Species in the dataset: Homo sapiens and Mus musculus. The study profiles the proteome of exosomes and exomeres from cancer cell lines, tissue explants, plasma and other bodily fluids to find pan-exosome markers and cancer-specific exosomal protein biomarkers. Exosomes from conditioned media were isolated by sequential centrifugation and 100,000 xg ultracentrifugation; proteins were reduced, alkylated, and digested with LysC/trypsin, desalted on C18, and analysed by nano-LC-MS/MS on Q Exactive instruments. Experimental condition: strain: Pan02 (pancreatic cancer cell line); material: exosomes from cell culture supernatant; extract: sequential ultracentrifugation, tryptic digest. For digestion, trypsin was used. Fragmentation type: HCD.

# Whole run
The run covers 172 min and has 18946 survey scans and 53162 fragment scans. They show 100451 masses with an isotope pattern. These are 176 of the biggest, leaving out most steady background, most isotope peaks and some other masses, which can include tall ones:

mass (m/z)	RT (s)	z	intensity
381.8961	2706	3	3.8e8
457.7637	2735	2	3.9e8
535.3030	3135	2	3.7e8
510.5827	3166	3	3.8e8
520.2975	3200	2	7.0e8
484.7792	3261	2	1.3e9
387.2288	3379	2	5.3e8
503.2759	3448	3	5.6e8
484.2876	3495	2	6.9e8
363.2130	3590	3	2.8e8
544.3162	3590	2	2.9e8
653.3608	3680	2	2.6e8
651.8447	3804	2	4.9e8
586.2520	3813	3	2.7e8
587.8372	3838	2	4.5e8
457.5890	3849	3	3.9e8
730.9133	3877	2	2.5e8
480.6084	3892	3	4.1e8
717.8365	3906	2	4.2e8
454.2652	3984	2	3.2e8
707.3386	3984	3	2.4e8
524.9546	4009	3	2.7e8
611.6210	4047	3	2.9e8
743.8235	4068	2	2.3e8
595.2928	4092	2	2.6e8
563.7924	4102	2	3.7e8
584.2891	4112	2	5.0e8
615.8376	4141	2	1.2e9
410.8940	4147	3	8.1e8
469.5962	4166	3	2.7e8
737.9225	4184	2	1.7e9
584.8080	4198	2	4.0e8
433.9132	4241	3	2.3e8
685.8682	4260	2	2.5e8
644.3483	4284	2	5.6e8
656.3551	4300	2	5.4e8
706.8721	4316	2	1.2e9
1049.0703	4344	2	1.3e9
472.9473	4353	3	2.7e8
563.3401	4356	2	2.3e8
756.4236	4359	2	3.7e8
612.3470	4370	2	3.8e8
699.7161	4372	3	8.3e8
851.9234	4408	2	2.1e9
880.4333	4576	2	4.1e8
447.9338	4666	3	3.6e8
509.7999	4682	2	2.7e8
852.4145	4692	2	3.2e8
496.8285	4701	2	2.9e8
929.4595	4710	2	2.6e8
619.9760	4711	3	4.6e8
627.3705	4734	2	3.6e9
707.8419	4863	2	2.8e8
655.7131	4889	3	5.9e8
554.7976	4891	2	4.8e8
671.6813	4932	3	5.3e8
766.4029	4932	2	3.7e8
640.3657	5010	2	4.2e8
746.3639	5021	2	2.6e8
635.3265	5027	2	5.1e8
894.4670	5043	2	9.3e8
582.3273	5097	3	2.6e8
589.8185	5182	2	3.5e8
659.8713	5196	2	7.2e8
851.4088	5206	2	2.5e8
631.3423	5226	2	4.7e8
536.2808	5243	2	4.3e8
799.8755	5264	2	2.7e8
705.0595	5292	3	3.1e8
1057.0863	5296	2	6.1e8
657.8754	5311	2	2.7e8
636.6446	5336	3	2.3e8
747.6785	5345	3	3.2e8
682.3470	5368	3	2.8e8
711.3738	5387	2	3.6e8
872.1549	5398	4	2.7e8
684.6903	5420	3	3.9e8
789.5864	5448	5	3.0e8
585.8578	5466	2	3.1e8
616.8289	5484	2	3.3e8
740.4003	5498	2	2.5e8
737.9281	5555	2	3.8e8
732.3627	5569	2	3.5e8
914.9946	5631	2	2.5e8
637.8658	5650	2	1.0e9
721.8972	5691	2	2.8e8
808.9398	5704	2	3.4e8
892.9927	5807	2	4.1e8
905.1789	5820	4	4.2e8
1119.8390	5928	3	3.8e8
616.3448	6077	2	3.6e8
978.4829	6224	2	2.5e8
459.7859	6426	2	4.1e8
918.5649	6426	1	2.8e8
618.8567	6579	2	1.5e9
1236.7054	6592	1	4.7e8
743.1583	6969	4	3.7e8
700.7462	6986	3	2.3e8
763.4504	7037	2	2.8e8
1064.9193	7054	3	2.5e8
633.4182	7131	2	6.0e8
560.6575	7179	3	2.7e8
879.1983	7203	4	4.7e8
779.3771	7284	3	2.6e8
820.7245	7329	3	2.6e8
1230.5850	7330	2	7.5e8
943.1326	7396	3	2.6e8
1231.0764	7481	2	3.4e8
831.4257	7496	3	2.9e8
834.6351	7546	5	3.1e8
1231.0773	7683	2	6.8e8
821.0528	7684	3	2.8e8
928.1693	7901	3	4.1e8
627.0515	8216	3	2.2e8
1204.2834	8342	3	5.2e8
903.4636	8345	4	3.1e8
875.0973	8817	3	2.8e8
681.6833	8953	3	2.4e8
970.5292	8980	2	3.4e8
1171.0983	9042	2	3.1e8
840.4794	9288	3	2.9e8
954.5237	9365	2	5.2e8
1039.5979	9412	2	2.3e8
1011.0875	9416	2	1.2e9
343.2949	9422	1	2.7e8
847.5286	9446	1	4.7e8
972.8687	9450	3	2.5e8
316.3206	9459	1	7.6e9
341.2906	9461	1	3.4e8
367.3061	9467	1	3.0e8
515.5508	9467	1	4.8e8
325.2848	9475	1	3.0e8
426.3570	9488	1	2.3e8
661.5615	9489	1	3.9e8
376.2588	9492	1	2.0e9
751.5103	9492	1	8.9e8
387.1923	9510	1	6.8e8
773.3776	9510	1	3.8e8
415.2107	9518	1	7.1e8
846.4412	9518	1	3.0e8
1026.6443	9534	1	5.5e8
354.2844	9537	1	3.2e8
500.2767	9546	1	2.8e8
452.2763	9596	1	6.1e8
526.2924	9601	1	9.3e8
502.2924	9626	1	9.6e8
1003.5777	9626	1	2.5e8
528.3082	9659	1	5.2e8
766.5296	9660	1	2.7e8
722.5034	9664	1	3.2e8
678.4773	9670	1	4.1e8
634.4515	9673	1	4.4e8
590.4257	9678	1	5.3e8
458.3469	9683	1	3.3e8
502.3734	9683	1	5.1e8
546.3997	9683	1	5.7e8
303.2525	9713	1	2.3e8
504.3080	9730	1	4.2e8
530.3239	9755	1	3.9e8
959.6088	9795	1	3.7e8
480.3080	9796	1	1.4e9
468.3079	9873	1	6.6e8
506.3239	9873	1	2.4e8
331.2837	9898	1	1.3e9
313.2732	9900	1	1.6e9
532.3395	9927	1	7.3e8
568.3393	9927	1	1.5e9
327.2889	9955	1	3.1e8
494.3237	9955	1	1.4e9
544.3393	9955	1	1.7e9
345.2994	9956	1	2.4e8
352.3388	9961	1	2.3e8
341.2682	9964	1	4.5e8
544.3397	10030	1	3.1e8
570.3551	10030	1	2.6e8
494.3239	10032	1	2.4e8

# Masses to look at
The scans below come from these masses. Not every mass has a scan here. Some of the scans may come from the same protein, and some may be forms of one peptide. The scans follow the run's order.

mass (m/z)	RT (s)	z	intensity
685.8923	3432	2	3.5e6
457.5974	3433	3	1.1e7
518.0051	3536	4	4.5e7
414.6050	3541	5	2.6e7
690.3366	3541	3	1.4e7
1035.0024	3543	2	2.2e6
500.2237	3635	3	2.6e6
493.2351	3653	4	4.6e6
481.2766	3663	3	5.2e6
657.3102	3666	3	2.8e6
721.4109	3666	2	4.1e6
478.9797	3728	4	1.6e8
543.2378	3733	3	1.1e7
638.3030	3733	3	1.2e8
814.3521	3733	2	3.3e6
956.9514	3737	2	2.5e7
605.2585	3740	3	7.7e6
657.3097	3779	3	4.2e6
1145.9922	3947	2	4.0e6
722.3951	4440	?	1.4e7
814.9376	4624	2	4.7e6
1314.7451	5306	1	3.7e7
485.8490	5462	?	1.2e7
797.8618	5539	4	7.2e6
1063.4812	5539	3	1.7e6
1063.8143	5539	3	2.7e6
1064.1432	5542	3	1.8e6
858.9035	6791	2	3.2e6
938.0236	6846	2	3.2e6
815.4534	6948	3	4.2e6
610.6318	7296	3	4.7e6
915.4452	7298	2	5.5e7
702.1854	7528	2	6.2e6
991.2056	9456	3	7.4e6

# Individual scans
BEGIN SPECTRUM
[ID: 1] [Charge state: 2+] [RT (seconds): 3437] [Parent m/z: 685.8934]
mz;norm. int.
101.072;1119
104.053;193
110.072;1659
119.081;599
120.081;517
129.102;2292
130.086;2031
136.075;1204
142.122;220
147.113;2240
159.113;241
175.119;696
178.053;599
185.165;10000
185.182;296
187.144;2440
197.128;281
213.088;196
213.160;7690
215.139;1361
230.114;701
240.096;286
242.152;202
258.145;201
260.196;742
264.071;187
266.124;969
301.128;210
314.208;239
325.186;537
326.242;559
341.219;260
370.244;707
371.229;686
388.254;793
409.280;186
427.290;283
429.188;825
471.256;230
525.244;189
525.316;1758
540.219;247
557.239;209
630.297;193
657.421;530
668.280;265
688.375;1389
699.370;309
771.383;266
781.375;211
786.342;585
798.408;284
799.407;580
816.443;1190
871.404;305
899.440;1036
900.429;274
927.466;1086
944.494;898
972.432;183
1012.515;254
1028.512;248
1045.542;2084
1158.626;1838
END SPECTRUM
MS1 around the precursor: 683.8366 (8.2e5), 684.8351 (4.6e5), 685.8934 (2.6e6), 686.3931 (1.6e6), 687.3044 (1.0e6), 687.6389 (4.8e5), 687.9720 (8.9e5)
Peptide: LVLTQQYHQLK
ID confidence: 0.99
Annotation: 101.072: imm. Q, 110.072: imm. H, 129.102: y1-18, 130.086: y1-17, 136.075: imm. Y, 147.113: y1, 185.165: a2, 187.144: int(LT-28), 197.128: int(LT-18), 213.160: b2, 215.139: int(LT), 230.114: int(TQ), 242.152: int(QL), 260.196: y2, 266.124: int(HQ), 301.128: int(YH), 314.208: int(VLT), 326.242: b3, 370.244: y3-18, 371.229: y3-17, 388.254: y3, 409.280: b4-18, 427.290: b4, 429.188: int(QYH), 471.256: int(LTQQ), 525.316: y4, 688.375: y5, 799.407: y6-17, 816.443: y6, 927.466: y7-17, 944.494: y7, 1028.512: y8-17, 1045.542: y8, 1158.626: y9

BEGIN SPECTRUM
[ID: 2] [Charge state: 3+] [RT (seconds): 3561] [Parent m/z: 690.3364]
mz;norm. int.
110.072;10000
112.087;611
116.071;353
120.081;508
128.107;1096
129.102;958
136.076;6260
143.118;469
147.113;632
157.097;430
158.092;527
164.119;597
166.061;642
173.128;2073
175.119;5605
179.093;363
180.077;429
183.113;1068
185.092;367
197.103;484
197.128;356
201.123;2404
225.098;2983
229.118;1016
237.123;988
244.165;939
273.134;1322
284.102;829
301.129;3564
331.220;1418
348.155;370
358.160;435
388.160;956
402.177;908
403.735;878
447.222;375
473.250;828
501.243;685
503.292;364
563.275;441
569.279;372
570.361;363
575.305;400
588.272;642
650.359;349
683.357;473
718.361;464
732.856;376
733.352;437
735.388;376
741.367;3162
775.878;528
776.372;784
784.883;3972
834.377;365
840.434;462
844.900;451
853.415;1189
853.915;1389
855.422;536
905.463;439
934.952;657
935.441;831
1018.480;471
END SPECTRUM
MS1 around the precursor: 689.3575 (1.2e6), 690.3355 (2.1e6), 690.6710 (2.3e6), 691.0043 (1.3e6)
Peptide: VTYHSPSYVYHQFERR
ID confidence: 0.99
Annotation: 110.072: imm. H, 112.087: imm. R-17, 120.081: imm. F, 136.076: imm. Y, 157.097: int(SP-28), 158.092: y1-17, 173.128: a2, 175.119: y1, 183.113: b2-18, 185.092: int(SP), 197.103: int(HS-28), 201.123: b2, 225.098: int(HS), 273.134: int(YH-28), 301.129: int(YH), 331.220: y2, 348.155: int(PSY), 388.160: int(YHS), 402.177: int(TYH), 447.222: int(PSYV), 473.250: a4, 501.243: b4, 569.279: y13^3+, 588.272: b5, 718.361: y5-17, 732.856: y11-17^2+, 733.352: y11-17^2+ 13C, 735.388: y5, 741.367: y11^2+, 775.878: y12-18^2+, 776.372: y12-17^2+, 784.883: y12^2+, 844.900: y13-17^2+, 853.415: y13^2+, 853.915: y13^2+ 13C, 855.422: y6-17, 934.952: y14^2+, 1018.480: y7-17

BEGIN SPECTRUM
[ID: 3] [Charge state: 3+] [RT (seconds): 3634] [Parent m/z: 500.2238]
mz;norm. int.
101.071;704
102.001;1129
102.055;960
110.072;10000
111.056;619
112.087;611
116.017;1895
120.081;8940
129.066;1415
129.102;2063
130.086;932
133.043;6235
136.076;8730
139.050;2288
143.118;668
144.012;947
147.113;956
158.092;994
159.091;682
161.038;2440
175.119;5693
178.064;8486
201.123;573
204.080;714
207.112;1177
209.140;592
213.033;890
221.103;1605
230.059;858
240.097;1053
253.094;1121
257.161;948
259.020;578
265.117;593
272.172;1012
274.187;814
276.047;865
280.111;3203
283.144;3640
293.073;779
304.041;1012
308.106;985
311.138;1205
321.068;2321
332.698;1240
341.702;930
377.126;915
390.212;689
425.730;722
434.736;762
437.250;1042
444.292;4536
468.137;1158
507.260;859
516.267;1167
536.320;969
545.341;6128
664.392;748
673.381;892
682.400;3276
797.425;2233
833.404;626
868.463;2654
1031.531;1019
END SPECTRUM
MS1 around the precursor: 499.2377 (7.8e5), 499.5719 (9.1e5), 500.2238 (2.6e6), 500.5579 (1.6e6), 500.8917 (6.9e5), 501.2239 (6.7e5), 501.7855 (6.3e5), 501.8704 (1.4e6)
Peptide: C(cam)C(cam)FYADHTGLVR
ID confidence: 0.70
Alternatives: C(cam)C(cam)FYADHTGIVR, 0.30
The sequence fits with Ile and with Leu.
Annotation (top candidate): 110.072: imm. H, 112.087: imm. R-17, 120.081: imm. F, 133.043: a1, 136.076: imm. Y, 158.092: y1-17, 175.119: y1, 253.094: int(DH), 257.161: y2-17, 274.187: y2, 280.111: int(C(cam)F-28), 283.144: int(FY-28), 293.073: a2, 308.106: int(C(cam)F), 311.138: int(FY), 321.068: b2, 332.698: y6-18^2+, 341.702: y6^2+, 390.212: y7-18^2+, 425.730: y8-18^2+, 434.736: y8^2+, 444.292: y4, 468.137: b3, 507.260: y9-18^2+, 516.267: y9^2+, 545.341: y5, 664.392: y6-18, 682.400: y6, 797.425: y7, 868.463: y8, 1031.531: y9

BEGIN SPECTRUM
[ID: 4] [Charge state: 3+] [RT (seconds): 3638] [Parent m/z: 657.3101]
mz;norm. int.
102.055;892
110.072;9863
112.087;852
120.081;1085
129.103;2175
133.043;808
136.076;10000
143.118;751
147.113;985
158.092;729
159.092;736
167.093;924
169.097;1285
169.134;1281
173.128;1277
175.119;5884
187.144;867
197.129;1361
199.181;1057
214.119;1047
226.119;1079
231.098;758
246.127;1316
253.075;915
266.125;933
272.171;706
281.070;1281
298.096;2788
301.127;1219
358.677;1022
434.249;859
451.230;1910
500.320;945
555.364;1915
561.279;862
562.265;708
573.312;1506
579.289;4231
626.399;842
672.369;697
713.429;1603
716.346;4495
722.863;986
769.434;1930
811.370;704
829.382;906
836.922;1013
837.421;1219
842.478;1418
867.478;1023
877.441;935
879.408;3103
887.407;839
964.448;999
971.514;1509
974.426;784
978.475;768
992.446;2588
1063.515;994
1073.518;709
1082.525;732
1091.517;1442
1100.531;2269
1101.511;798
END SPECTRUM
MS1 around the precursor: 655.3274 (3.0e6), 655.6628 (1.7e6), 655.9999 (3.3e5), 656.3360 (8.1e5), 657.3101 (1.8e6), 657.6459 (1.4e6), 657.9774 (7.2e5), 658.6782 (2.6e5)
Peptide: (cam)-VTYHSPSYVYHQFER
ID confidence: 0.40
Alternatives: VTYH(cam)SPSYVYHQFER, 0.25; other, 0.35
The peaks do not settle the modification site.
Annotation (top candidate): 102.055: imm. E, 110.072: imm. H, 112.087: imm. R-17, 120.081: imm. F, 129.103: a1, 136.076: imm. Y, 158.092: y1-17, 175.119: y1, 226.119: y3^2+, 266.125: int(HQ), 301.127: int(YH), 358.677: y5^2+, 451.230: y3, 561.279: y4-18, 562.265: y4-17, 579.289: y4, 716.346: y5, 811.370: b7-18, 829.382: b7, 879.408: y6, 964.448: a8, 974.426: b8-18, 978.475: y7, 992.446: b8, 1063.515: a9, 1091.517: b9

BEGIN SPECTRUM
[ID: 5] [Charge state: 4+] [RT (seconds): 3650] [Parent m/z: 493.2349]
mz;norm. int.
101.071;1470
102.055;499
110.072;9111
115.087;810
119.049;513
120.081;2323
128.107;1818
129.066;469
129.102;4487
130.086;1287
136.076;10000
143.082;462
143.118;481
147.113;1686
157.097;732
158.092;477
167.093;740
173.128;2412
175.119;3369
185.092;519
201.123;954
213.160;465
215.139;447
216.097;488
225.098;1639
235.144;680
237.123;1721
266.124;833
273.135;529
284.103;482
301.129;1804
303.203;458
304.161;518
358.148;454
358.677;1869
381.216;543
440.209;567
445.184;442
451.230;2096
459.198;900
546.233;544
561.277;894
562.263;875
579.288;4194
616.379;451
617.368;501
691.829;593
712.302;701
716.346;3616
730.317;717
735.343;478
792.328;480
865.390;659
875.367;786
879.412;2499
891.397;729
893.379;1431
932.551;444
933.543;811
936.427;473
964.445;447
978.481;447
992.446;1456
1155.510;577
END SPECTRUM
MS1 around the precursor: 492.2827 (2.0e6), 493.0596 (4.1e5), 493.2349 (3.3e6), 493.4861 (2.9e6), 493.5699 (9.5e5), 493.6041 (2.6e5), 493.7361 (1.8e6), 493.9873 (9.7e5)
Peptide: unassigned

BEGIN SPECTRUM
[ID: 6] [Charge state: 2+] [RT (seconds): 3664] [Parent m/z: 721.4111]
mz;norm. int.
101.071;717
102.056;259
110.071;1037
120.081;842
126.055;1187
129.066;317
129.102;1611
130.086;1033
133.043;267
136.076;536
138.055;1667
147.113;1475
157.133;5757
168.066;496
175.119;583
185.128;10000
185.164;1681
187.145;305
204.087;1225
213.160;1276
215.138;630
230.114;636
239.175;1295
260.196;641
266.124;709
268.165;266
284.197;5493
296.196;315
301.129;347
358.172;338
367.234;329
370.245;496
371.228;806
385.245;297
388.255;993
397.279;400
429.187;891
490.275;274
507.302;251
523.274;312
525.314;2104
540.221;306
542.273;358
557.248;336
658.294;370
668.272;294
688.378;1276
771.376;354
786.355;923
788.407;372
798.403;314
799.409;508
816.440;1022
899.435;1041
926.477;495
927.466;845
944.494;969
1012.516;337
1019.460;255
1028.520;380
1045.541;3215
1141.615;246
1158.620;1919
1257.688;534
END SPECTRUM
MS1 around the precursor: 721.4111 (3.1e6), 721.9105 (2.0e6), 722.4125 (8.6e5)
Compared with scan 1, this peptide measures about 71.04 Da heavier. The peaks in common include that scan's y2, y3, y4, y5, y6, y7, y8 and y9. Moved by the same mass: scan 1's b2 to 284.197 (b3 here), b3 to 397.279 (b4 here).
Peptide: ALVLTQQYHQLK
ID confidence: 0.99
Annotation: 101.071: imm. Q, 110.071: imm. H, 129.102: y1-18, 130.086: y1-17, 136.076: imm. Y, 147.113: y1, 157.133: a2, 185.128: b2, 185.164: int(LV-28), 187.145: int(LT-28), 213.160: int(LV), 215.138: int(LT), 230.114: int(TQ), 260.196: y2, 266.124: int(HQ), 284.197: b3, 301.129: int(YH), 358.172: int(TQQ), 370.245: y3-18, 371.228: y3-17, 388.255: y3, 397.279: b4, 429.187: int(QYH), 507.302: y4-18, 523.274: y8^2+, 525.314: y4, 542.273: int(YHQL), 557.248: int(QQYH), 688.378: y5, 799.409: y6-17, 816.440: y6, 927.466: y7-17, 944.494: y7, 1028.520: y8-17, 1045.541: y8, 1158.620: y9, 1257.688: y10

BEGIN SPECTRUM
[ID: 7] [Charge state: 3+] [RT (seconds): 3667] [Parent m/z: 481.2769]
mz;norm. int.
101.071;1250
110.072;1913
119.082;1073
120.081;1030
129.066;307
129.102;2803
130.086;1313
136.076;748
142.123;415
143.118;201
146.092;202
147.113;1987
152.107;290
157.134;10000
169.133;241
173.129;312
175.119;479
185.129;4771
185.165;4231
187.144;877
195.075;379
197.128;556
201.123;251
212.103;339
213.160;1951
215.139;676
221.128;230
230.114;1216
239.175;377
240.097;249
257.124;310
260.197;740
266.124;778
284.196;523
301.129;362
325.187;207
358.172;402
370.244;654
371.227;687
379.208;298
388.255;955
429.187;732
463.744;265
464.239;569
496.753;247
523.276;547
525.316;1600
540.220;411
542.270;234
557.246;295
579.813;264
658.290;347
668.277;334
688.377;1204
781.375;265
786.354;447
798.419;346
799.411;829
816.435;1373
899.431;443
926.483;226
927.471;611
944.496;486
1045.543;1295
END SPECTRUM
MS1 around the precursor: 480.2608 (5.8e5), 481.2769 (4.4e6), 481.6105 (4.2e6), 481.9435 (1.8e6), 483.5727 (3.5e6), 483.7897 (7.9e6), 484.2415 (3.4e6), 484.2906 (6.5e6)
The same neutral mass as scan 6, in a different charge state and at about the same time. Shared peaks include that scan's y2, y3, y4, y5, y6, y7, y8 and y8^2+.
Peptide: ALVLTQQYHQLK
ID confidence: 0.99
Annotation: 101.071: imm. Q, 110.072: imm. H, 129.102: y1-18, 130.086: y1-17, 136.076: imm. Y, 147.113: y1, 157.134: a2, 185.129: b2, 185.165: int(LV-28), 187.144: int(LT-28), 197.128: int(LT-18), 212.103: int(TQ-18), 213.160: int(LV), 215.139: int(LT), 230.114: int(TQ), 257.124: int(QQ), 260.197: y2, 266.124: int(HQ), 284.196: b3, 301.129: int(YH), 358.172: int(TQQ), 370.244: y3-18, 371.227: y3-17, 379.208: int(HQL), 388.255: y3, 429.187: int(QYH), 464.239: y7-17^2+, 523.276: y8^2+, 525.316: y4, 542.270: int(YHQL), 557.246: int(QQYH), 579.813: y9^2+, 688.377: y5, 799.411: y6-17, 816.435: y6, 927.471: y7-17, 944.496: y7, 1045.543: y8

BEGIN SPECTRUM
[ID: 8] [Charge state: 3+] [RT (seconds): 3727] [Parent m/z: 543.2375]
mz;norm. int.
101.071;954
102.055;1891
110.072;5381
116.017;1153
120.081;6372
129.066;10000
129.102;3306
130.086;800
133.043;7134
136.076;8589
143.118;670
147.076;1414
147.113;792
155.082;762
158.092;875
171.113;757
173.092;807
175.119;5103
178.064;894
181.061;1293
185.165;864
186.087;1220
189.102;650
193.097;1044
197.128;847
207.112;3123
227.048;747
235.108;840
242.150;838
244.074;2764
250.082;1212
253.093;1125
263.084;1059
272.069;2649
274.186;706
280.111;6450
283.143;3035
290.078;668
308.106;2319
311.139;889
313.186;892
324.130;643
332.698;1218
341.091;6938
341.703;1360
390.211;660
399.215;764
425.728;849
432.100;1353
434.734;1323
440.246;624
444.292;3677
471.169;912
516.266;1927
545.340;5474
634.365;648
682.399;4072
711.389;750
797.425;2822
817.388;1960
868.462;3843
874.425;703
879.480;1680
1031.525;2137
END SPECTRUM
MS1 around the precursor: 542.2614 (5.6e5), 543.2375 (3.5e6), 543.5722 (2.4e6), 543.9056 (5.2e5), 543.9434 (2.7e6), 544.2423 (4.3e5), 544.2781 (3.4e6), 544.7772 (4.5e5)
Peptide: EC(cam)C(cam)FYADHTGLVR
ID confidence: 0.75
Alternatives: EC(cam)C(cam)FYADHTGIVR, 0.25
The sequence fits with Ile and with Leu.
Annotation (top candidate): 102.055: a1, 110.072: imm. H, 120.081: imm. F, 133.043: imm. C(cam), 136.076: imm. Y, 143.118: int(GL-28), 158.092: y1-17, 171.113: int(GL), 175.119: y1, 207.112: int(YA-28), 235.108: int(YA), 253.093: int(DH), 272.069: b2-18, 274.186: y2, 280.111: int(C(cam)F-28), 283.143: int(FY-28), 290.078: b2, 308.106: int(C(cam)F), 311.139: int(FY), 324.130: int(ADH), 332.698: y6-18^2+, 341.703: y6^2+, 390.211: y7-18^2+, 399.215: y7^2+, 425.728: y8-18^2+, 432.100: b3-18, 434.734: y8^2+, 444.292: y4, 471.169: int(C(cam)FY), 516.266: y9^2+, 545.340: y5, 682.399: y6, 797.425: y7, 868.462: y8, 1031.525: y9

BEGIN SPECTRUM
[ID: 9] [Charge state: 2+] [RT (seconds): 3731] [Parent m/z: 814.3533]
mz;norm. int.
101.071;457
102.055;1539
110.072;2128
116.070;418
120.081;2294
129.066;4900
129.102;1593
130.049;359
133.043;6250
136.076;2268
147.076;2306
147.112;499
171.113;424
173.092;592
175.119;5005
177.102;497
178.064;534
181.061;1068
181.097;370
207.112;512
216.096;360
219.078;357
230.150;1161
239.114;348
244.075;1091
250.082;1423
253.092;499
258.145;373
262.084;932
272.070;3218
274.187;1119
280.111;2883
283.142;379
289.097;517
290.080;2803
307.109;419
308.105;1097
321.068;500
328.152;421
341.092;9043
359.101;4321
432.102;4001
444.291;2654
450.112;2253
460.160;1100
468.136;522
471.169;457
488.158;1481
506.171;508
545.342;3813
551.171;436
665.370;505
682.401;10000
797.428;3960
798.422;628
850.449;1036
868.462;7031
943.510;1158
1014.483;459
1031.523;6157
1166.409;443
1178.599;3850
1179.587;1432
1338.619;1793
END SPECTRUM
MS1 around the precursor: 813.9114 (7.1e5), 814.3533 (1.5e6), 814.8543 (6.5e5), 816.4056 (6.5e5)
Peptide: EC(cam)C(cam)FYADHTGLVR
ID confidence: 0.75
Alternatives: EC(cam)C(cam)FYADHTGIVR, 0.25
The sequence fits with Ile and with Leu.
Annotation (top candidate): 102.055: a1, 110.072: imm. H, 120.081: imm. F, 133.043: imm. C(cam), 136.076: imm. Y, 171.113: int(GL), 175.119: y1, 239.114: int(HT), 253.092: int(DH), 262.084: a2, 272.070: b2-18, 274.187: y2, 280.111: int(C(cam)F-28), 290.080: b2, 308.105: int(C(cam)F), 321.068: int(C(cam)C(cam)), 432.102: b3-18, 444.291: y4, 450.112: b3, 468.136: int(C(cam)C(cam)F), 471.169: int(C(cam)FY), 545.342: y5, 665.370: y6-17, 682.401: y6, 797.428: y7, 850.449: y8-18, 868.462: y8, 1014.483: y9-17, 1031.523: y9, 1166.409: b9-18, 1178.599: y10, 1338.619: y11

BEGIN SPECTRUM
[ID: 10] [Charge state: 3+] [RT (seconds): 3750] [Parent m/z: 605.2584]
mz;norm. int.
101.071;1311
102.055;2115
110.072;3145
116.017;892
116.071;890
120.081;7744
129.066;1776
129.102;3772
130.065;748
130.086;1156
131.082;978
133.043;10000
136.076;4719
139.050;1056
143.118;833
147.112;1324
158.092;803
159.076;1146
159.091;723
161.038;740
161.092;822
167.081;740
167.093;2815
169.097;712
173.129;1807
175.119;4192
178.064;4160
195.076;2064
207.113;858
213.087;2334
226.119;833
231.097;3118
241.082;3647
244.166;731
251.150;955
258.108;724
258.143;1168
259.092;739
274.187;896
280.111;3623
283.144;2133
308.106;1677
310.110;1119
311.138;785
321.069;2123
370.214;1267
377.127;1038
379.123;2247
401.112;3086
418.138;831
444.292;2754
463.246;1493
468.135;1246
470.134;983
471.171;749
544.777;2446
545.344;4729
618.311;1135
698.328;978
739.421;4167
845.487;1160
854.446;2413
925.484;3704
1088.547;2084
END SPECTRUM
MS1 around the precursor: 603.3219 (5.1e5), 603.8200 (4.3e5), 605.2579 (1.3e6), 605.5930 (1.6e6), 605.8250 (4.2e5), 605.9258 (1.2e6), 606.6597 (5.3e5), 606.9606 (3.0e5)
Peptide: EEC(cam)C(cam)FYADH(cam)TGLVR
ID confidence: 0.65
Alternatives: EEC(cam)C(cam)FYADH(cam)TGIVR, 0.20
The sequence fits with Ile and with Leu.
Annotation (top candidate): 102.055: a1, 110.072: imm. H, 120.081: imm. F, 131.082: int(TG-28), 133.043: imm. C(cam), 136.076: imm. Y, 158.092: y1-17, 159.076: int(TG), 175.119: y1, 231.097: a2, 241.082: b2-18, 259.092: b2, 274.187: y2, 280.111: int(C(cam)F-28), 283.144: int(FY-28), 308.106: int(C(cam)F), 311.138: int(FY), 321.069: int(C(cam)C(cam)), 370.214: y6^2+, 401.112: b3-18, 444.292: y4, 463.246: y8^2+, 468.135: int(C(cam)C(cam)F), 471.171: int(C(cam)FY), 544.777: y9^2+, 545.344: y5, 618.311: y10^2+, 698.328: y11^2+, 739.421: y6, 854.446: y7, 925.484: y8, 1088.547: y9

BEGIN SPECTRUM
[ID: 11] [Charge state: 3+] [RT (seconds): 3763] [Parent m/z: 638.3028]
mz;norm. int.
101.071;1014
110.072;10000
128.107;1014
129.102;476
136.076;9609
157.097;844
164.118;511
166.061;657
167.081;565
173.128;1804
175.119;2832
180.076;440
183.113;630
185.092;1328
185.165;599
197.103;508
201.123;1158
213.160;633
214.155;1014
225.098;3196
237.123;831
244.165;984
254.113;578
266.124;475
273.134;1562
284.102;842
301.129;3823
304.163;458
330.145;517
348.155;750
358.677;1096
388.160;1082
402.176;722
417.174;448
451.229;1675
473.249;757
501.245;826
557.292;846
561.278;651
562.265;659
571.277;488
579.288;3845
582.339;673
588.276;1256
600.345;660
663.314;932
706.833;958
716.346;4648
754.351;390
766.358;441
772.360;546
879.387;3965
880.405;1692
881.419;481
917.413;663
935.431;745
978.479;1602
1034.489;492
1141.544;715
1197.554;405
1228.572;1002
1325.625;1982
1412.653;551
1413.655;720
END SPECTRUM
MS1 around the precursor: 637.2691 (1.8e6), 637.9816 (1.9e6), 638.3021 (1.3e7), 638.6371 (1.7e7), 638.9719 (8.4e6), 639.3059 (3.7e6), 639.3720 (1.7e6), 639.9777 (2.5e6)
Compared with scan 2, the neutral mass is about 156.10 Da lighter. The peaks in common include scan 2's b2, b4, b5 and y1. Shifted by that mass, divided by the ion's charge: scan 2's y5 to 579.288 (y4 here), y11^2+ to 663.314 (y10^2+ here), y12^2+ to 706.833 (y11^2+ here).
Peptide: VTYHSPSYVYHQFER
ID confidence: 0.99
Annotation: 101.071: imm. Q, 110.072: imm. H, 136.076: imm. Y, 157.097: int(SP-28), 167.081: int(SP-18), 173.128: a2, 175.119: y1, 183.113: b2-18, 185.092: int(SP), 197.103: int(HS-28), 201.123: b2, 225.098: int(HS), 266.124: int(HQ), 273.134: int(YH-28), 301.129: int(YH), 304.163: y2, 330.145: int(PSY-18), 348.155: int(PSY), 358.677: y5^2+, 388.160: int(YHS), 402.176: int(TYH), 451.229: y3, 473.249: a4, 501.245: b4, 561.278: y4-18, 562.265: y4-17, 571.277: y8^2+, 579.288: y4, 588.276: b5, 663.314: y10^2+, 706.833: y11^2+, 716.346: y5, 754.351: b7-18, 766.358: y12-18^2+, 772.360: b7, 917.413: b8-18, 935.431: b8, 978.479: y7, 1034.489: b9, 1141.544: y8, 1197.554: b10, 1228.572: y9, 1325.625: y10, 1412.653: y11, 1413.655: y11 13C

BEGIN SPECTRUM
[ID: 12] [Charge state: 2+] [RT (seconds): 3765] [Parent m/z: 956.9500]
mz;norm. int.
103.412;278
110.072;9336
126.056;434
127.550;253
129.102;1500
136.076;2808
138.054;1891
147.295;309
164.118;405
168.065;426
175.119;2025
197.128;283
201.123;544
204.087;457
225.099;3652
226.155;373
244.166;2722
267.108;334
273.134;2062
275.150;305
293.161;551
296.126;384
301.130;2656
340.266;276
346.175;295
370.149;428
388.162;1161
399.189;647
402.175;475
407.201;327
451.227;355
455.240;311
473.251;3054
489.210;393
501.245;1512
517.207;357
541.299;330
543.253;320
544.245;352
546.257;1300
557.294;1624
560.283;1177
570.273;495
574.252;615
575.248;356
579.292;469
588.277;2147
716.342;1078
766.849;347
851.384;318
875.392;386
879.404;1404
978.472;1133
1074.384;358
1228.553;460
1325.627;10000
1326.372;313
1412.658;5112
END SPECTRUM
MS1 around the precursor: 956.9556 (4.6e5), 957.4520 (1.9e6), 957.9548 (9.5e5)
The same neutral mass as scan 11, in a different charge state and at about the same time. The peaks in common include scan 11's y1, y3, y4, y5, y7, y9, y10 and y11.
Peptide: VTYHSPSYVYHQFER
ID confidence: 0.99
Annotation: 110.072: imm. H, 136.076: imm. Y, 175.119: y1, 201.123: b2, 225.099: int(HS), 273.134: int(YH-28), 301.130: int(YH), 346.175: b3-18, 370.149: int(YHS-18), 388.162: int(YHS), 402.175: int(TYH), 451.227: y3, 473.251: a4, 489.210: int(TYHS), 501.245: b4, 560.283: a5, 570.273: b5-18, 579.292: y4, 588.277: b5, 716.342: y5, 766.849: y12-17^2+, 879.404: y6, 978.472: y7, 1228.553: y9, 1325.627: y10, 1412.658: y11

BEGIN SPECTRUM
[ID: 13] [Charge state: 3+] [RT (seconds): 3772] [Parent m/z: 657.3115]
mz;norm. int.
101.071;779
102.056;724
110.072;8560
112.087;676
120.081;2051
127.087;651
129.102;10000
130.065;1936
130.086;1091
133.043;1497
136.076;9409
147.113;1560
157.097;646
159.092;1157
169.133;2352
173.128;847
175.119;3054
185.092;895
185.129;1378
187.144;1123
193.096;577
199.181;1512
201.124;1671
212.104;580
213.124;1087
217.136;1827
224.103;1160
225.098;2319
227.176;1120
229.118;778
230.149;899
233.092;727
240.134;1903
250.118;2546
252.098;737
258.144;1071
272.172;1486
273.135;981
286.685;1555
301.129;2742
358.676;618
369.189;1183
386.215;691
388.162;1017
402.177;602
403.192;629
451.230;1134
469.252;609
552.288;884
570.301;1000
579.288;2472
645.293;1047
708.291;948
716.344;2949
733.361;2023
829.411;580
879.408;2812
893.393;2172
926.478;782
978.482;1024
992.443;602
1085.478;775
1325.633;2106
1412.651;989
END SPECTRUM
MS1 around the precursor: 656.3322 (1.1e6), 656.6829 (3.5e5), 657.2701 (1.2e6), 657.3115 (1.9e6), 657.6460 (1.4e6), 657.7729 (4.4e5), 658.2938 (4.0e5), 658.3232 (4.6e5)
Compared with scan 11, this peptide measures about 57.03 Da heavier. Recurring here: scan 11's y1, y3, y4, y5, y5^2+, y7, y10 and y11. Moved by the same mass: scan 11's b2 to 258.144, b5 to 645.293, b8 to 992.443.
Peptide: (cam)-VTYHSPSYVYHQFER
ID confidence: 0.85
Alternatives: other, 0.15
Annotation: 101.071: imm. Q, 102.056: imm. E, 110.072: imm. H, 112.087: imm. R-17, 120.081: imm. F, 129.102: a1, 136.076: imm. Y, 157.097: b1, 175.119: y1, 185.092: int(SP), 225.098: int(HS), 230.149: a2, 240.134: b2-18, 258.144: b2, 273.135: int(YH-28), 301.129: int(YH), 358.676: y5^2+, 388.162: int(YHS), 402.177: int(TYH), 403.192: b3-18, 451.230: y3, 579.288: y4, 645.293: b5, 716.344: y5, 879.408: y6, 978.482: y7, 992.443: b8, 1325.633: y10, 1412.651: y11

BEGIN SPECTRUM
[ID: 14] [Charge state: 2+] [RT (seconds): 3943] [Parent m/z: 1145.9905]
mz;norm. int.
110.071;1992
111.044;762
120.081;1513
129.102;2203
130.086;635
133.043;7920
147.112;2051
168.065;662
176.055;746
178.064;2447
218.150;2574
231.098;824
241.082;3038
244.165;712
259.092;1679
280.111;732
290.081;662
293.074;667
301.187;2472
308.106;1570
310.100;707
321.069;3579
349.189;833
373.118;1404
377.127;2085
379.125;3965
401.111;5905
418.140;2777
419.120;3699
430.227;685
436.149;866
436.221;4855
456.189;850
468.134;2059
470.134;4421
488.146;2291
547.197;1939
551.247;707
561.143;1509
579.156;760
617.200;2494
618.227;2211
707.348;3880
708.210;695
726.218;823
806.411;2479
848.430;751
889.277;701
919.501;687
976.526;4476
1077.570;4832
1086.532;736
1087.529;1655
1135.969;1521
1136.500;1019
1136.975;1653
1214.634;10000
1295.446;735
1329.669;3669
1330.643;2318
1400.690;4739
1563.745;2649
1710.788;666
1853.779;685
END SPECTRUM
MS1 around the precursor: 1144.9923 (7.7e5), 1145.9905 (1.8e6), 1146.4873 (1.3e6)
Peptide: EEC(cam)C(cam)FYADHTGLVRDSMAK isolated at M+2
ID confidence: 0.99
Annotation: 110.071: imm. H, 120.081: imm. F, 129.102: y1-18, 130.086: y1-17, 133.043: imm. C(cam), 147.112: y1, 218.150: y2, 231.098: a2, 241.082: b2-18, 259.092: b2, 280.111: int(C(cam)F-28), 290.081: int(EC(cam)), 293.074: int(C(cam)C(cam)-28), 308.106: int(C(cam)F), 321.069: int(C(cam)C(cam)), 349.189: y3, 401.111: b3-18, 419.120: b3, 436.221: y4, 468.134: int(C(cam)C(cam)F), 551.247: y5, 561.143: b4-18, 579.156: b4, 707.348: y6, 708.210: b5-18, 726.218: b5, 806.411: y7, 889.277: b6, 919.501: y8, 976.526: y9, 1077.570: y10, 1135.969: precursor-18^2+, 1214.634: y11, 1295.446: b10-18, 1329.669: y12, 1400.690: y13, 1563.745: y14, 1853.779: b15

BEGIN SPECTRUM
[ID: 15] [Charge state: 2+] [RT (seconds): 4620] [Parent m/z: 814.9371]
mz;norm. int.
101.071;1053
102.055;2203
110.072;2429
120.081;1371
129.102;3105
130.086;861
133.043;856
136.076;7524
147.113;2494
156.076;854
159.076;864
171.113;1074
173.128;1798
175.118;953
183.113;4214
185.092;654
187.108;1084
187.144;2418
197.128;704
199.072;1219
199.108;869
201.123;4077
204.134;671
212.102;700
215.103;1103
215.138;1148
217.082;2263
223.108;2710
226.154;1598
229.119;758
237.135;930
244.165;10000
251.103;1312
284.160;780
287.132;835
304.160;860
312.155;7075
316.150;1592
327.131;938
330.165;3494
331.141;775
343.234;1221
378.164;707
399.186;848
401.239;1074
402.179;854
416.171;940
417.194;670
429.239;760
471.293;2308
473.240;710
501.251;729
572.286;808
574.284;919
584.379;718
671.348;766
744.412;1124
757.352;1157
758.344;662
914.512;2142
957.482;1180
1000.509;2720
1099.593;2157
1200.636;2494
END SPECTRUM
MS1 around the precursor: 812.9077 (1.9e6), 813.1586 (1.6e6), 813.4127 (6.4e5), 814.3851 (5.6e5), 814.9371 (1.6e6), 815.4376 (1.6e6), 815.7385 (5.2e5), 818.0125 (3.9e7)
Peptide: LSEVTGQGLC(cam)IGAVPK
ID confidence: 0.99
Annotation: 101.071: imm. Q, 102.055: imm. E, 129.102: y1-18, 130.086: y1-17, 133.043: imm. C(cam), 147.113: y1, 159.076: int(TG), 171.113: int(GL), 173.128: a2, 183.113: b2-18, 197.128: int(VP), 199.072: int(SE-18), 201.123: b2, 217.082: int(SE), 226.154: y2-18, 229.119: int(EV), 244.165: y2, 287.132: int(TGQ), 312.155: b3-18, 316.150: int(SEV), 330.165: b3, 331.141: int(GLC(cam)), 343.234: y3, 401.239: a4, 402.179: int(C(cam)IGA), 429.239: b4, 471.293: y5, 584.379: y6, 744.412: y7, 914.512: y9, 1099.593: y11, 1200.636: y12

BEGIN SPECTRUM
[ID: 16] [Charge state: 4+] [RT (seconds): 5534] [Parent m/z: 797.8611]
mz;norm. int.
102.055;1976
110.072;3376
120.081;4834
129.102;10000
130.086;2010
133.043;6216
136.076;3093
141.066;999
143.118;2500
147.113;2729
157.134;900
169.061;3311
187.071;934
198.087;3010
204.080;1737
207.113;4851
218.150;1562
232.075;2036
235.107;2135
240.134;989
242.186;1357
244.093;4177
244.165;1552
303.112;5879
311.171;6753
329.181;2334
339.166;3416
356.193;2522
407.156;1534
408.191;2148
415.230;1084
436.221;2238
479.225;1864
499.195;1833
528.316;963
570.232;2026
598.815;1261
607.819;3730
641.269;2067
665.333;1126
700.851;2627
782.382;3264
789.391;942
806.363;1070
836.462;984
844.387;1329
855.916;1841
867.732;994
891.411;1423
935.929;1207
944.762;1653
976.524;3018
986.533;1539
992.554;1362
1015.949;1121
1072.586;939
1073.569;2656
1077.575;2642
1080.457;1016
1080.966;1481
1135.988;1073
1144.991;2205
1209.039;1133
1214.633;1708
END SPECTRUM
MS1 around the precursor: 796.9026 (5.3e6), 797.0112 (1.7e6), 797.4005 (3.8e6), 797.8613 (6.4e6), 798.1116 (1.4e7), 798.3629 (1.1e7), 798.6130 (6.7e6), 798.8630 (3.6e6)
Peptide: EGGLC(cam)AALKEEC(cam)C(cam)FYADHTGLVRDSMAK
ID confidence: 0.99
Annotation: 102.055: a1, 110.072: imm. H, 120.081: imm. F, 129.102: y1-18, 130.086: y1-17, 133.043: imm. C(cam), 136.076: imm. Y, 147.113: y1, 169.061: b2-18, 187.071: b2, 204.080: int(C(cam)A-28), 207.113: int(YA-28), 218.150: y2, 232.075: int(C(cam)A), 235.107: int(YA), 242.186: int(LK), 244.093: b3, 303.112: int(C(cam)AA), 339.166: b4-18, 436.221: y4, 499.195: b5-18, 570.232: b6-18, 598.815: y11-18^2+, 607.819: y11^2+, 641.269: b7-18, 665.333: y12^2+, 700.851: y13^2+, 782.382: y14^2+, 789.391: y7-17, 806.363: y20^3+, 855.916: y15^2+, 867.732: y22^3+, 891.411: y23^3+, 935.929: y16^2+, 944.762: y24^3+, 976.524: y9, 1015.949: y17^2+, 1077.575: y10, 1135.988: y19-18^2+, 1144.991: y19^2+, 1209.039: y20^2+, 1214.633: y11

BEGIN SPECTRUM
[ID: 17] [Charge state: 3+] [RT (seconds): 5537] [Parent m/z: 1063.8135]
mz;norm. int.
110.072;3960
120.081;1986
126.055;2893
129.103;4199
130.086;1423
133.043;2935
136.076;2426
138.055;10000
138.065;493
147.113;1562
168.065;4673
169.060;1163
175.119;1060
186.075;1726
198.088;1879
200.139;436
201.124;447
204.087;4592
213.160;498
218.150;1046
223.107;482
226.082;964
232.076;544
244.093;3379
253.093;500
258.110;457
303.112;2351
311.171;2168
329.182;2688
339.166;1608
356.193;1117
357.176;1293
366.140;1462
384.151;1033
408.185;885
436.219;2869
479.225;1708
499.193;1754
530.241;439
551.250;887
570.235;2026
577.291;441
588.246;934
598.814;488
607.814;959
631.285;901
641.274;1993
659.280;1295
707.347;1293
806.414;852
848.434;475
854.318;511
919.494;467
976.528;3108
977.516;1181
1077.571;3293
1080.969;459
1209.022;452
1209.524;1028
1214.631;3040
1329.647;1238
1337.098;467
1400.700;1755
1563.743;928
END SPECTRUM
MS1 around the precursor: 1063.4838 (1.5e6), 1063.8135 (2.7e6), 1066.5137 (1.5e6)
Peptide: EGGLC(cam)AALKEEC(cam)C(cam)FYADHTGLVRDSMAK isolated at M+1
ID confidence: 0.99
Annotation: 110.072: imm. H, 120.081: imm. F, 129.103: y1-18, 130.086: y1-17, 133.043: imm. C(cam), 136.076: imm. Y, 147.113: y1, 169.060: b2-18, 200.139: y2-18, 201.124: y2-17, 213.160: int(LV), 218.150: y2, 226.082: b3-18, 232.076: int(C(cam)A), 244.093: b3, 253.093: int(DH), 303.112: int(C(cam)AA), 329.182: a4, 339.166: b4-18, 357.176: b4, 436.219: y4, 499.193: b5-18, 551.250: y5, 570.235: b6-18, 588.246: b6, 598.814: y11-18^2+, 607.814: y11^2+, 631.285: a7, 641.274: b7-18, 659.280: b7, 707.347: y6, 806.414: y7, 919.494: y8, 976.528: y9, 1077.571: y10, 1209.022: y20^2+, 1209.524: y20^2+ 13C, 1214.631: y11, 1329.647: y12, 1400.700: y13, 1563.743: y14

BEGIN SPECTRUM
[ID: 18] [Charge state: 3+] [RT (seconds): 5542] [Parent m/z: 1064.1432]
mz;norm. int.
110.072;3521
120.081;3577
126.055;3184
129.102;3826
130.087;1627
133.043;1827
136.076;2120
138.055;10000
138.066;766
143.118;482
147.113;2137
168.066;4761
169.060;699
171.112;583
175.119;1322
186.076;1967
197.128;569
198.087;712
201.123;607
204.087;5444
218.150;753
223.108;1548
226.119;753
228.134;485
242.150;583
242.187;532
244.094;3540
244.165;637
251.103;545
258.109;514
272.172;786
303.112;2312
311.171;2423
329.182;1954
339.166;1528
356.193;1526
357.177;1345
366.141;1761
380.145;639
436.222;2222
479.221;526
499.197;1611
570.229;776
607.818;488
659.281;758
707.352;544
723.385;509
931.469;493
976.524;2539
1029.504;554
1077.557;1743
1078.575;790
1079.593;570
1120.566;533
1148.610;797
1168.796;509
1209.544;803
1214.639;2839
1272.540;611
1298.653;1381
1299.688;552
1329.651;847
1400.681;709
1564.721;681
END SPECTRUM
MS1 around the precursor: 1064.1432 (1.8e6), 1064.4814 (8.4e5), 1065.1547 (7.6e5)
Peptide: EGGLC(cam)AALKEEC(cam)C(cam)FYADHTGLVRDSMAK isolated at M+2
ID confidence: 0.90
Annotation: 110.072: imm. H, 120.081: imm. F, 129.102: y1-18, 130.087: y1-17, 133.043: imm. C(cam), 136.076: imm. Y, 147.113: y1, 169.060: b2-18, 201.123: y2-17, 218.150: y2, 228.134: int(GGL), 244.094: b3, 303.112: int(C(cam)AA), 329.182: a4, 339.166: b4-18, 357.177: b4, 436.222: y4, 499.197: b5-18, 570.229: b6-18, 607.818: y11^2+, 659.281: b7, 707.352: y6, 976.524: y9, 1029.504: b10, 1214.639: y11, 1329.651: y12, 1400.681: y13

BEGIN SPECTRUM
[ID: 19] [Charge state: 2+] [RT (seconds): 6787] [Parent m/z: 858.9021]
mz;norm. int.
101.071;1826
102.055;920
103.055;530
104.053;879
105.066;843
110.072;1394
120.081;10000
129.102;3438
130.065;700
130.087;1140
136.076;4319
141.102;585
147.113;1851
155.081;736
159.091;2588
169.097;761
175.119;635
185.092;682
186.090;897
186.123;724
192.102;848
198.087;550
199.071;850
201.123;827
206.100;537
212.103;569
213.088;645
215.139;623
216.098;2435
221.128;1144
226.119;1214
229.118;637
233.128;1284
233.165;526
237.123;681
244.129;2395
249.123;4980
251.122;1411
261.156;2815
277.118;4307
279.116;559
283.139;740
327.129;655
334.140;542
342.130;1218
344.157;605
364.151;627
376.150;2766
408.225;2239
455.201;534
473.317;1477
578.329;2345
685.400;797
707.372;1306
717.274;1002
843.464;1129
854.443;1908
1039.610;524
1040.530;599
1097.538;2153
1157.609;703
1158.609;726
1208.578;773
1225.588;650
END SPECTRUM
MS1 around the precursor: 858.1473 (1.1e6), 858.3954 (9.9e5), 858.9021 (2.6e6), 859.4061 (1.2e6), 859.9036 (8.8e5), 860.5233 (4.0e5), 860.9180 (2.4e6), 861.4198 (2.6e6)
Peptide: FESQQGWFEGLFNK
ID confidence: 0.99
Annotation: 101.071: imm. Q, 102.055: imm. E, 120.081: imm. F, 129.102: y1-18, 130.087: y1-17, 147.113: y1, 159.091: imm. W, 198.087: int(SQ-18), 216.098: int(SQ), 244.129: y2-17, 249.123: a2, 261.156: y2, 277.118: b2, 334.140: int(FEG), 344.157: int(SQQ), 364.151: b3, 408.225: y3, 578.329: y5, 707.372: y6, 854.443: y7, 1040.530: y8, 1097.538: y9, 1208.578: y10-17

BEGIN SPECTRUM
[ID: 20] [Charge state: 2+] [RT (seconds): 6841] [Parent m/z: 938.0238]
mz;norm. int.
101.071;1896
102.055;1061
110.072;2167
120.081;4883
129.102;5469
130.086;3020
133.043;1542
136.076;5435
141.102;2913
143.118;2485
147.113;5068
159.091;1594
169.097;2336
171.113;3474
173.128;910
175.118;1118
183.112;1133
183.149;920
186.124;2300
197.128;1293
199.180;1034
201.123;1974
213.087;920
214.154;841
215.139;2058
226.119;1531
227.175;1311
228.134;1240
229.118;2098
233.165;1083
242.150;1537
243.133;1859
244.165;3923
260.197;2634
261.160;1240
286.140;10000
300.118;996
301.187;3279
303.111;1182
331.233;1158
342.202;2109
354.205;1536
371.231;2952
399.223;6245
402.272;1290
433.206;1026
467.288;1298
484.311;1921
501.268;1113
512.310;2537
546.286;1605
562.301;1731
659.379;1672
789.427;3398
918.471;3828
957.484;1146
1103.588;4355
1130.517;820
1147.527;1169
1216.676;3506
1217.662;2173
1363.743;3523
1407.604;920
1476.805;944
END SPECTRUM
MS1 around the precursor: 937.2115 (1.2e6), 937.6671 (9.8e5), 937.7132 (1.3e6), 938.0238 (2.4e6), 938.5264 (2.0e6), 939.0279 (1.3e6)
Peptide: GLDLLFLK(cam)EGGLC(cam)AALK
ID confidence: 0.85
Alternatives: GLDLLFLKE(cam)GGLC(cam)AALK, 0.05
The peaks do not settle the modification site.
Annotation (top candidate): 102.055: imm. E, 120.081: imm. F, 129.102: y1-18, 130.086: y1-17, 133.043: imm. C(cam), 143.118: a2, 147.113: y1, 171.113: b2, 199.180: int(LL-28), 201.123: int(LD-28), 227.175: int(LL), 228.134: int(GGL), 229.118: int(LD), 233.165: int(LF-28), 260.197: y2, 261.160: int(LF), 286.140: b3, 303.111: int(C(cam)AA), 331.233: y3, 342.202: int(LDL), 371.231: a4, 399.223: b4, 402.272: y4, 484.311: a5, 512.310: b5, 562.301: y5, 659.379: b6, 789.427: y8, 918.471: y9, 1103.588: y10, 1216.676: y11, 1363.743: y12

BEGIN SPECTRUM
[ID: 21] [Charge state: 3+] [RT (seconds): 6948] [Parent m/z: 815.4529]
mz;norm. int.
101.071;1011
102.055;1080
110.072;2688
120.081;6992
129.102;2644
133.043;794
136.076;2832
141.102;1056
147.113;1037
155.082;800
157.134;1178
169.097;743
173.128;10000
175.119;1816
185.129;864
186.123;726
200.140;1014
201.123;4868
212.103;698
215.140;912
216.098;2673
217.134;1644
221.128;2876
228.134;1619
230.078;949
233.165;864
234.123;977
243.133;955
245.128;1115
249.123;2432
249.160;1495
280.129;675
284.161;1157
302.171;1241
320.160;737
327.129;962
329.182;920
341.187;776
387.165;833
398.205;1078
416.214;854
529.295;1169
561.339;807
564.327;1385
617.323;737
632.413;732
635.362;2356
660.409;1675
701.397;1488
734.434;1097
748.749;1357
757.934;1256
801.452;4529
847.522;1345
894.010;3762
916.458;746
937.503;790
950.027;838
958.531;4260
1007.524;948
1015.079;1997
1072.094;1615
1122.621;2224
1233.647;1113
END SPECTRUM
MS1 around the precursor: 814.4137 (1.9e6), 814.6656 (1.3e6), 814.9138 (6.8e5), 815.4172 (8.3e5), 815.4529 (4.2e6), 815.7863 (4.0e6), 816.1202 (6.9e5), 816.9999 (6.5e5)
Peptide: SITNLEK(cam)SLTSLSEVVLQNRR
ID confidence: 0.40
Alternatives: other, 0.60
Annotation: 101.071: imm. Q, 102.055: imm. E, 173.128: a2, 175.119: y1, 200.140: int(NL-28), 201.123: b2, 215.140: int(IT), 216.098: int(TN), 228.134: int(NL), 243.133: int(LE), 284.161: b3-18, 302.171: b3, 329.182: int(ITN), 398.205: b4-18, 416.214: b4, 529.295: b5, 701.397: y12^2+, 748.749: y19^3+, 757.934: y13^2+, 801.452: y14^2+, 894.010: y15^2+, 958.531: y16^2+, 1015.079: y17^2+, 1072.094: y18^2+, 1122.621: y19^2+

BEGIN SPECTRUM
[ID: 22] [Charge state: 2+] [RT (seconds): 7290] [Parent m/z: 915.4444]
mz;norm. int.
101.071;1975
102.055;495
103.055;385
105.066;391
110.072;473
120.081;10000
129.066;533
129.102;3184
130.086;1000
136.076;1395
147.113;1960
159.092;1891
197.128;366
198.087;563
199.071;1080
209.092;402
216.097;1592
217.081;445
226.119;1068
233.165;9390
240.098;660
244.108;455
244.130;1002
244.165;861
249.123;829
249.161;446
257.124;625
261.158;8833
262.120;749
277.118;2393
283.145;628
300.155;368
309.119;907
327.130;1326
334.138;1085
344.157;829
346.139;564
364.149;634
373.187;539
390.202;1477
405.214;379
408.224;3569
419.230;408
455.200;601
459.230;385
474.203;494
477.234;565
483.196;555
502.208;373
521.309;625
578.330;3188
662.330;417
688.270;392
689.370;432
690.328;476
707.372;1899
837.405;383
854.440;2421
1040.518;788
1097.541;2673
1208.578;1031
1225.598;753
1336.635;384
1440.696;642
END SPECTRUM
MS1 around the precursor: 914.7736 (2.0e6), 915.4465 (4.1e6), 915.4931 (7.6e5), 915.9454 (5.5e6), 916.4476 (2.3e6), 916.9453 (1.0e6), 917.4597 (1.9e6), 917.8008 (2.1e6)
Relative to scan 19, this peptide measures about 113.08 Da heavier. Shared peaks include scan 19's y1, y3, y5, y6, y7, y8 and y9. Moved by the same mass: scan 19's b2 to 390.202 (b3 here), b3 to 477.234 (b4 here).
Peptide: LFESQQGWFEGLFNK
ID confidence: 0.99
Annotation: 101.071: imm. Q, 102.055: imm. E, 120.081: imm. F, 129.102: y1-18, 130.086: y1-17, 147.113: y1, 159.092: imm. W, 198.087: int(SQ-18), 199.071: int(ES-18), 216.097: int(SQ), 217.081: int(ES), 233.165: a2, 244.108: int(GW), 244.130: y2-17, 249.123: int(FE-28), 257.124: int(QQ), 261.158: b2, 262.120: int(FN), 277.118: int(FE), 300.155: int(EGL), 334.138: int(FEG), 344.157: int(SQQ), 346.139: int(FES-18), 364.149: int(FES), 390.202: b3, 408.224: y3, 477.234: b4, 521.309: y4, 578.330: y5, 707.372: y6, 854.440: y7, 1040.518: y8, 1097.541: y9, 1208.578: y10-17, 1225.598: y10, 1336.635: y11-17, 1440.696: y12

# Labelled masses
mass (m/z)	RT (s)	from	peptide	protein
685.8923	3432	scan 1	LVLTQQYHQLK	env
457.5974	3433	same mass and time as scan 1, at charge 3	LVLTQQYHQLK	env
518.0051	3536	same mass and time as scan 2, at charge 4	VTYHSPSYVYHQFERR	env
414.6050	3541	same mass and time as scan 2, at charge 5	VTYHSPSYVYHQFERR	env
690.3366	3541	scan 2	VTYHSPSYVYHQFERR	env
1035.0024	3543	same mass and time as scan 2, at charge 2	VTYHSPSYVYHQFERR	env
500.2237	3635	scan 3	C(cam)C(cam)FYADHTGLVR (I or L uncertain)	env
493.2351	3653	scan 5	unassigned	-
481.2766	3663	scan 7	ALVLTQQYHQLK	env
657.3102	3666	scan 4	(cam)-VTYHSPSYVYHQFER (only a guess)	env, if the peptide is right
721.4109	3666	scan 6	ALVLTQQYHQLK	env
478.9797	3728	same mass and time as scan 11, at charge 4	VTYHSPSYVYHQFER	env
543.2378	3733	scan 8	EC(cam)C(cam)FYADHTGLVR (I or L uncertain)	env
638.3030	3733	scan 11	VTYHSPSYVYHQFER	env
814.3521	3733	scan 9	EC(cam)C(cam)FYADHTGLVR (I or L uncertain)	env
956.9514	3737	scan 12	VTYHSPSYVYHQFER	env
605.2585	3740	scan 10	EEC(cam)C(cam)FYADH(cam)TGLVR (I or L uncertain)	env
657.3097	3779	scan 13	(cam)-VTYHSPSYVYHQFER	env
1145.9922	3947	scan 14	EEC(cam)C(cam)FYADHTGLVRDSMAK isolated at M+2	env
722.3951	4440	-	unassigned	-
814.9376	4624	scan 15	LSEVTGQGLC(cam)IGAVPK	env
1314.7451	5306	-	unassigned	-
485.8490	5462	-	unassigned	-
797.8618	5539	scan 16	EGGLC(cam)AALKEEC(cam)C(cam)FYADHTGLVRDSMAK	env
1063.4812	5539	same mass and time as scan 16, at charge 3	EGGLC(cam)AALKEEC(cam)C(cam)FYADHTGLVRDSMAK	env
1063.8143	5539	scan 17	EGGLC(cam)AALKEEC(cam)C(cam)FYADHTGLVRDSMAK isolated at M+1	env
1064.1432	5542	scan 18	EGGLC(cam)AALKEEC(cam)C(cam)FYADHTGLVRDSMAK isolated at M+2	env
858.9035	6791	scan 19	FESQQGWFEGLFNK	env
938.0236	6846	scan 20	GLDLLFLK(cam)EGGLC(cam)AALK (site uncertain)	env (or a close relative)
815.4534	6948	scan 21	SITNLEK(cam)SLTSLSEVVLQNRR (only a guess)	env, if the peptide is right
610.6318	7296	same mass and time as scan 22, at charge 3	LFESQQGWFEGLFNK	env
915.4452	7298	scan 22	LFESQQGWFEGLFNK	env
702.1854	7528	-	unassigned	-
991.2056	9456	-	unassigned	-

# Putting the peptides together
- Scans 1, 2, 3, 6, 7, 8, 9, 10, 11, 12, 13, 14, 15, 16, 17, 18, 19, 20 and 22: 13 peptides of Envelope glycoprotein (env, Q60589). These scans cover residues 377-392, 450-465, 544-579, 590-604 and 649-660 of its 669 residues. 1 of the peptides could also come from a close relative. Scans 4 and 21 may belong here too.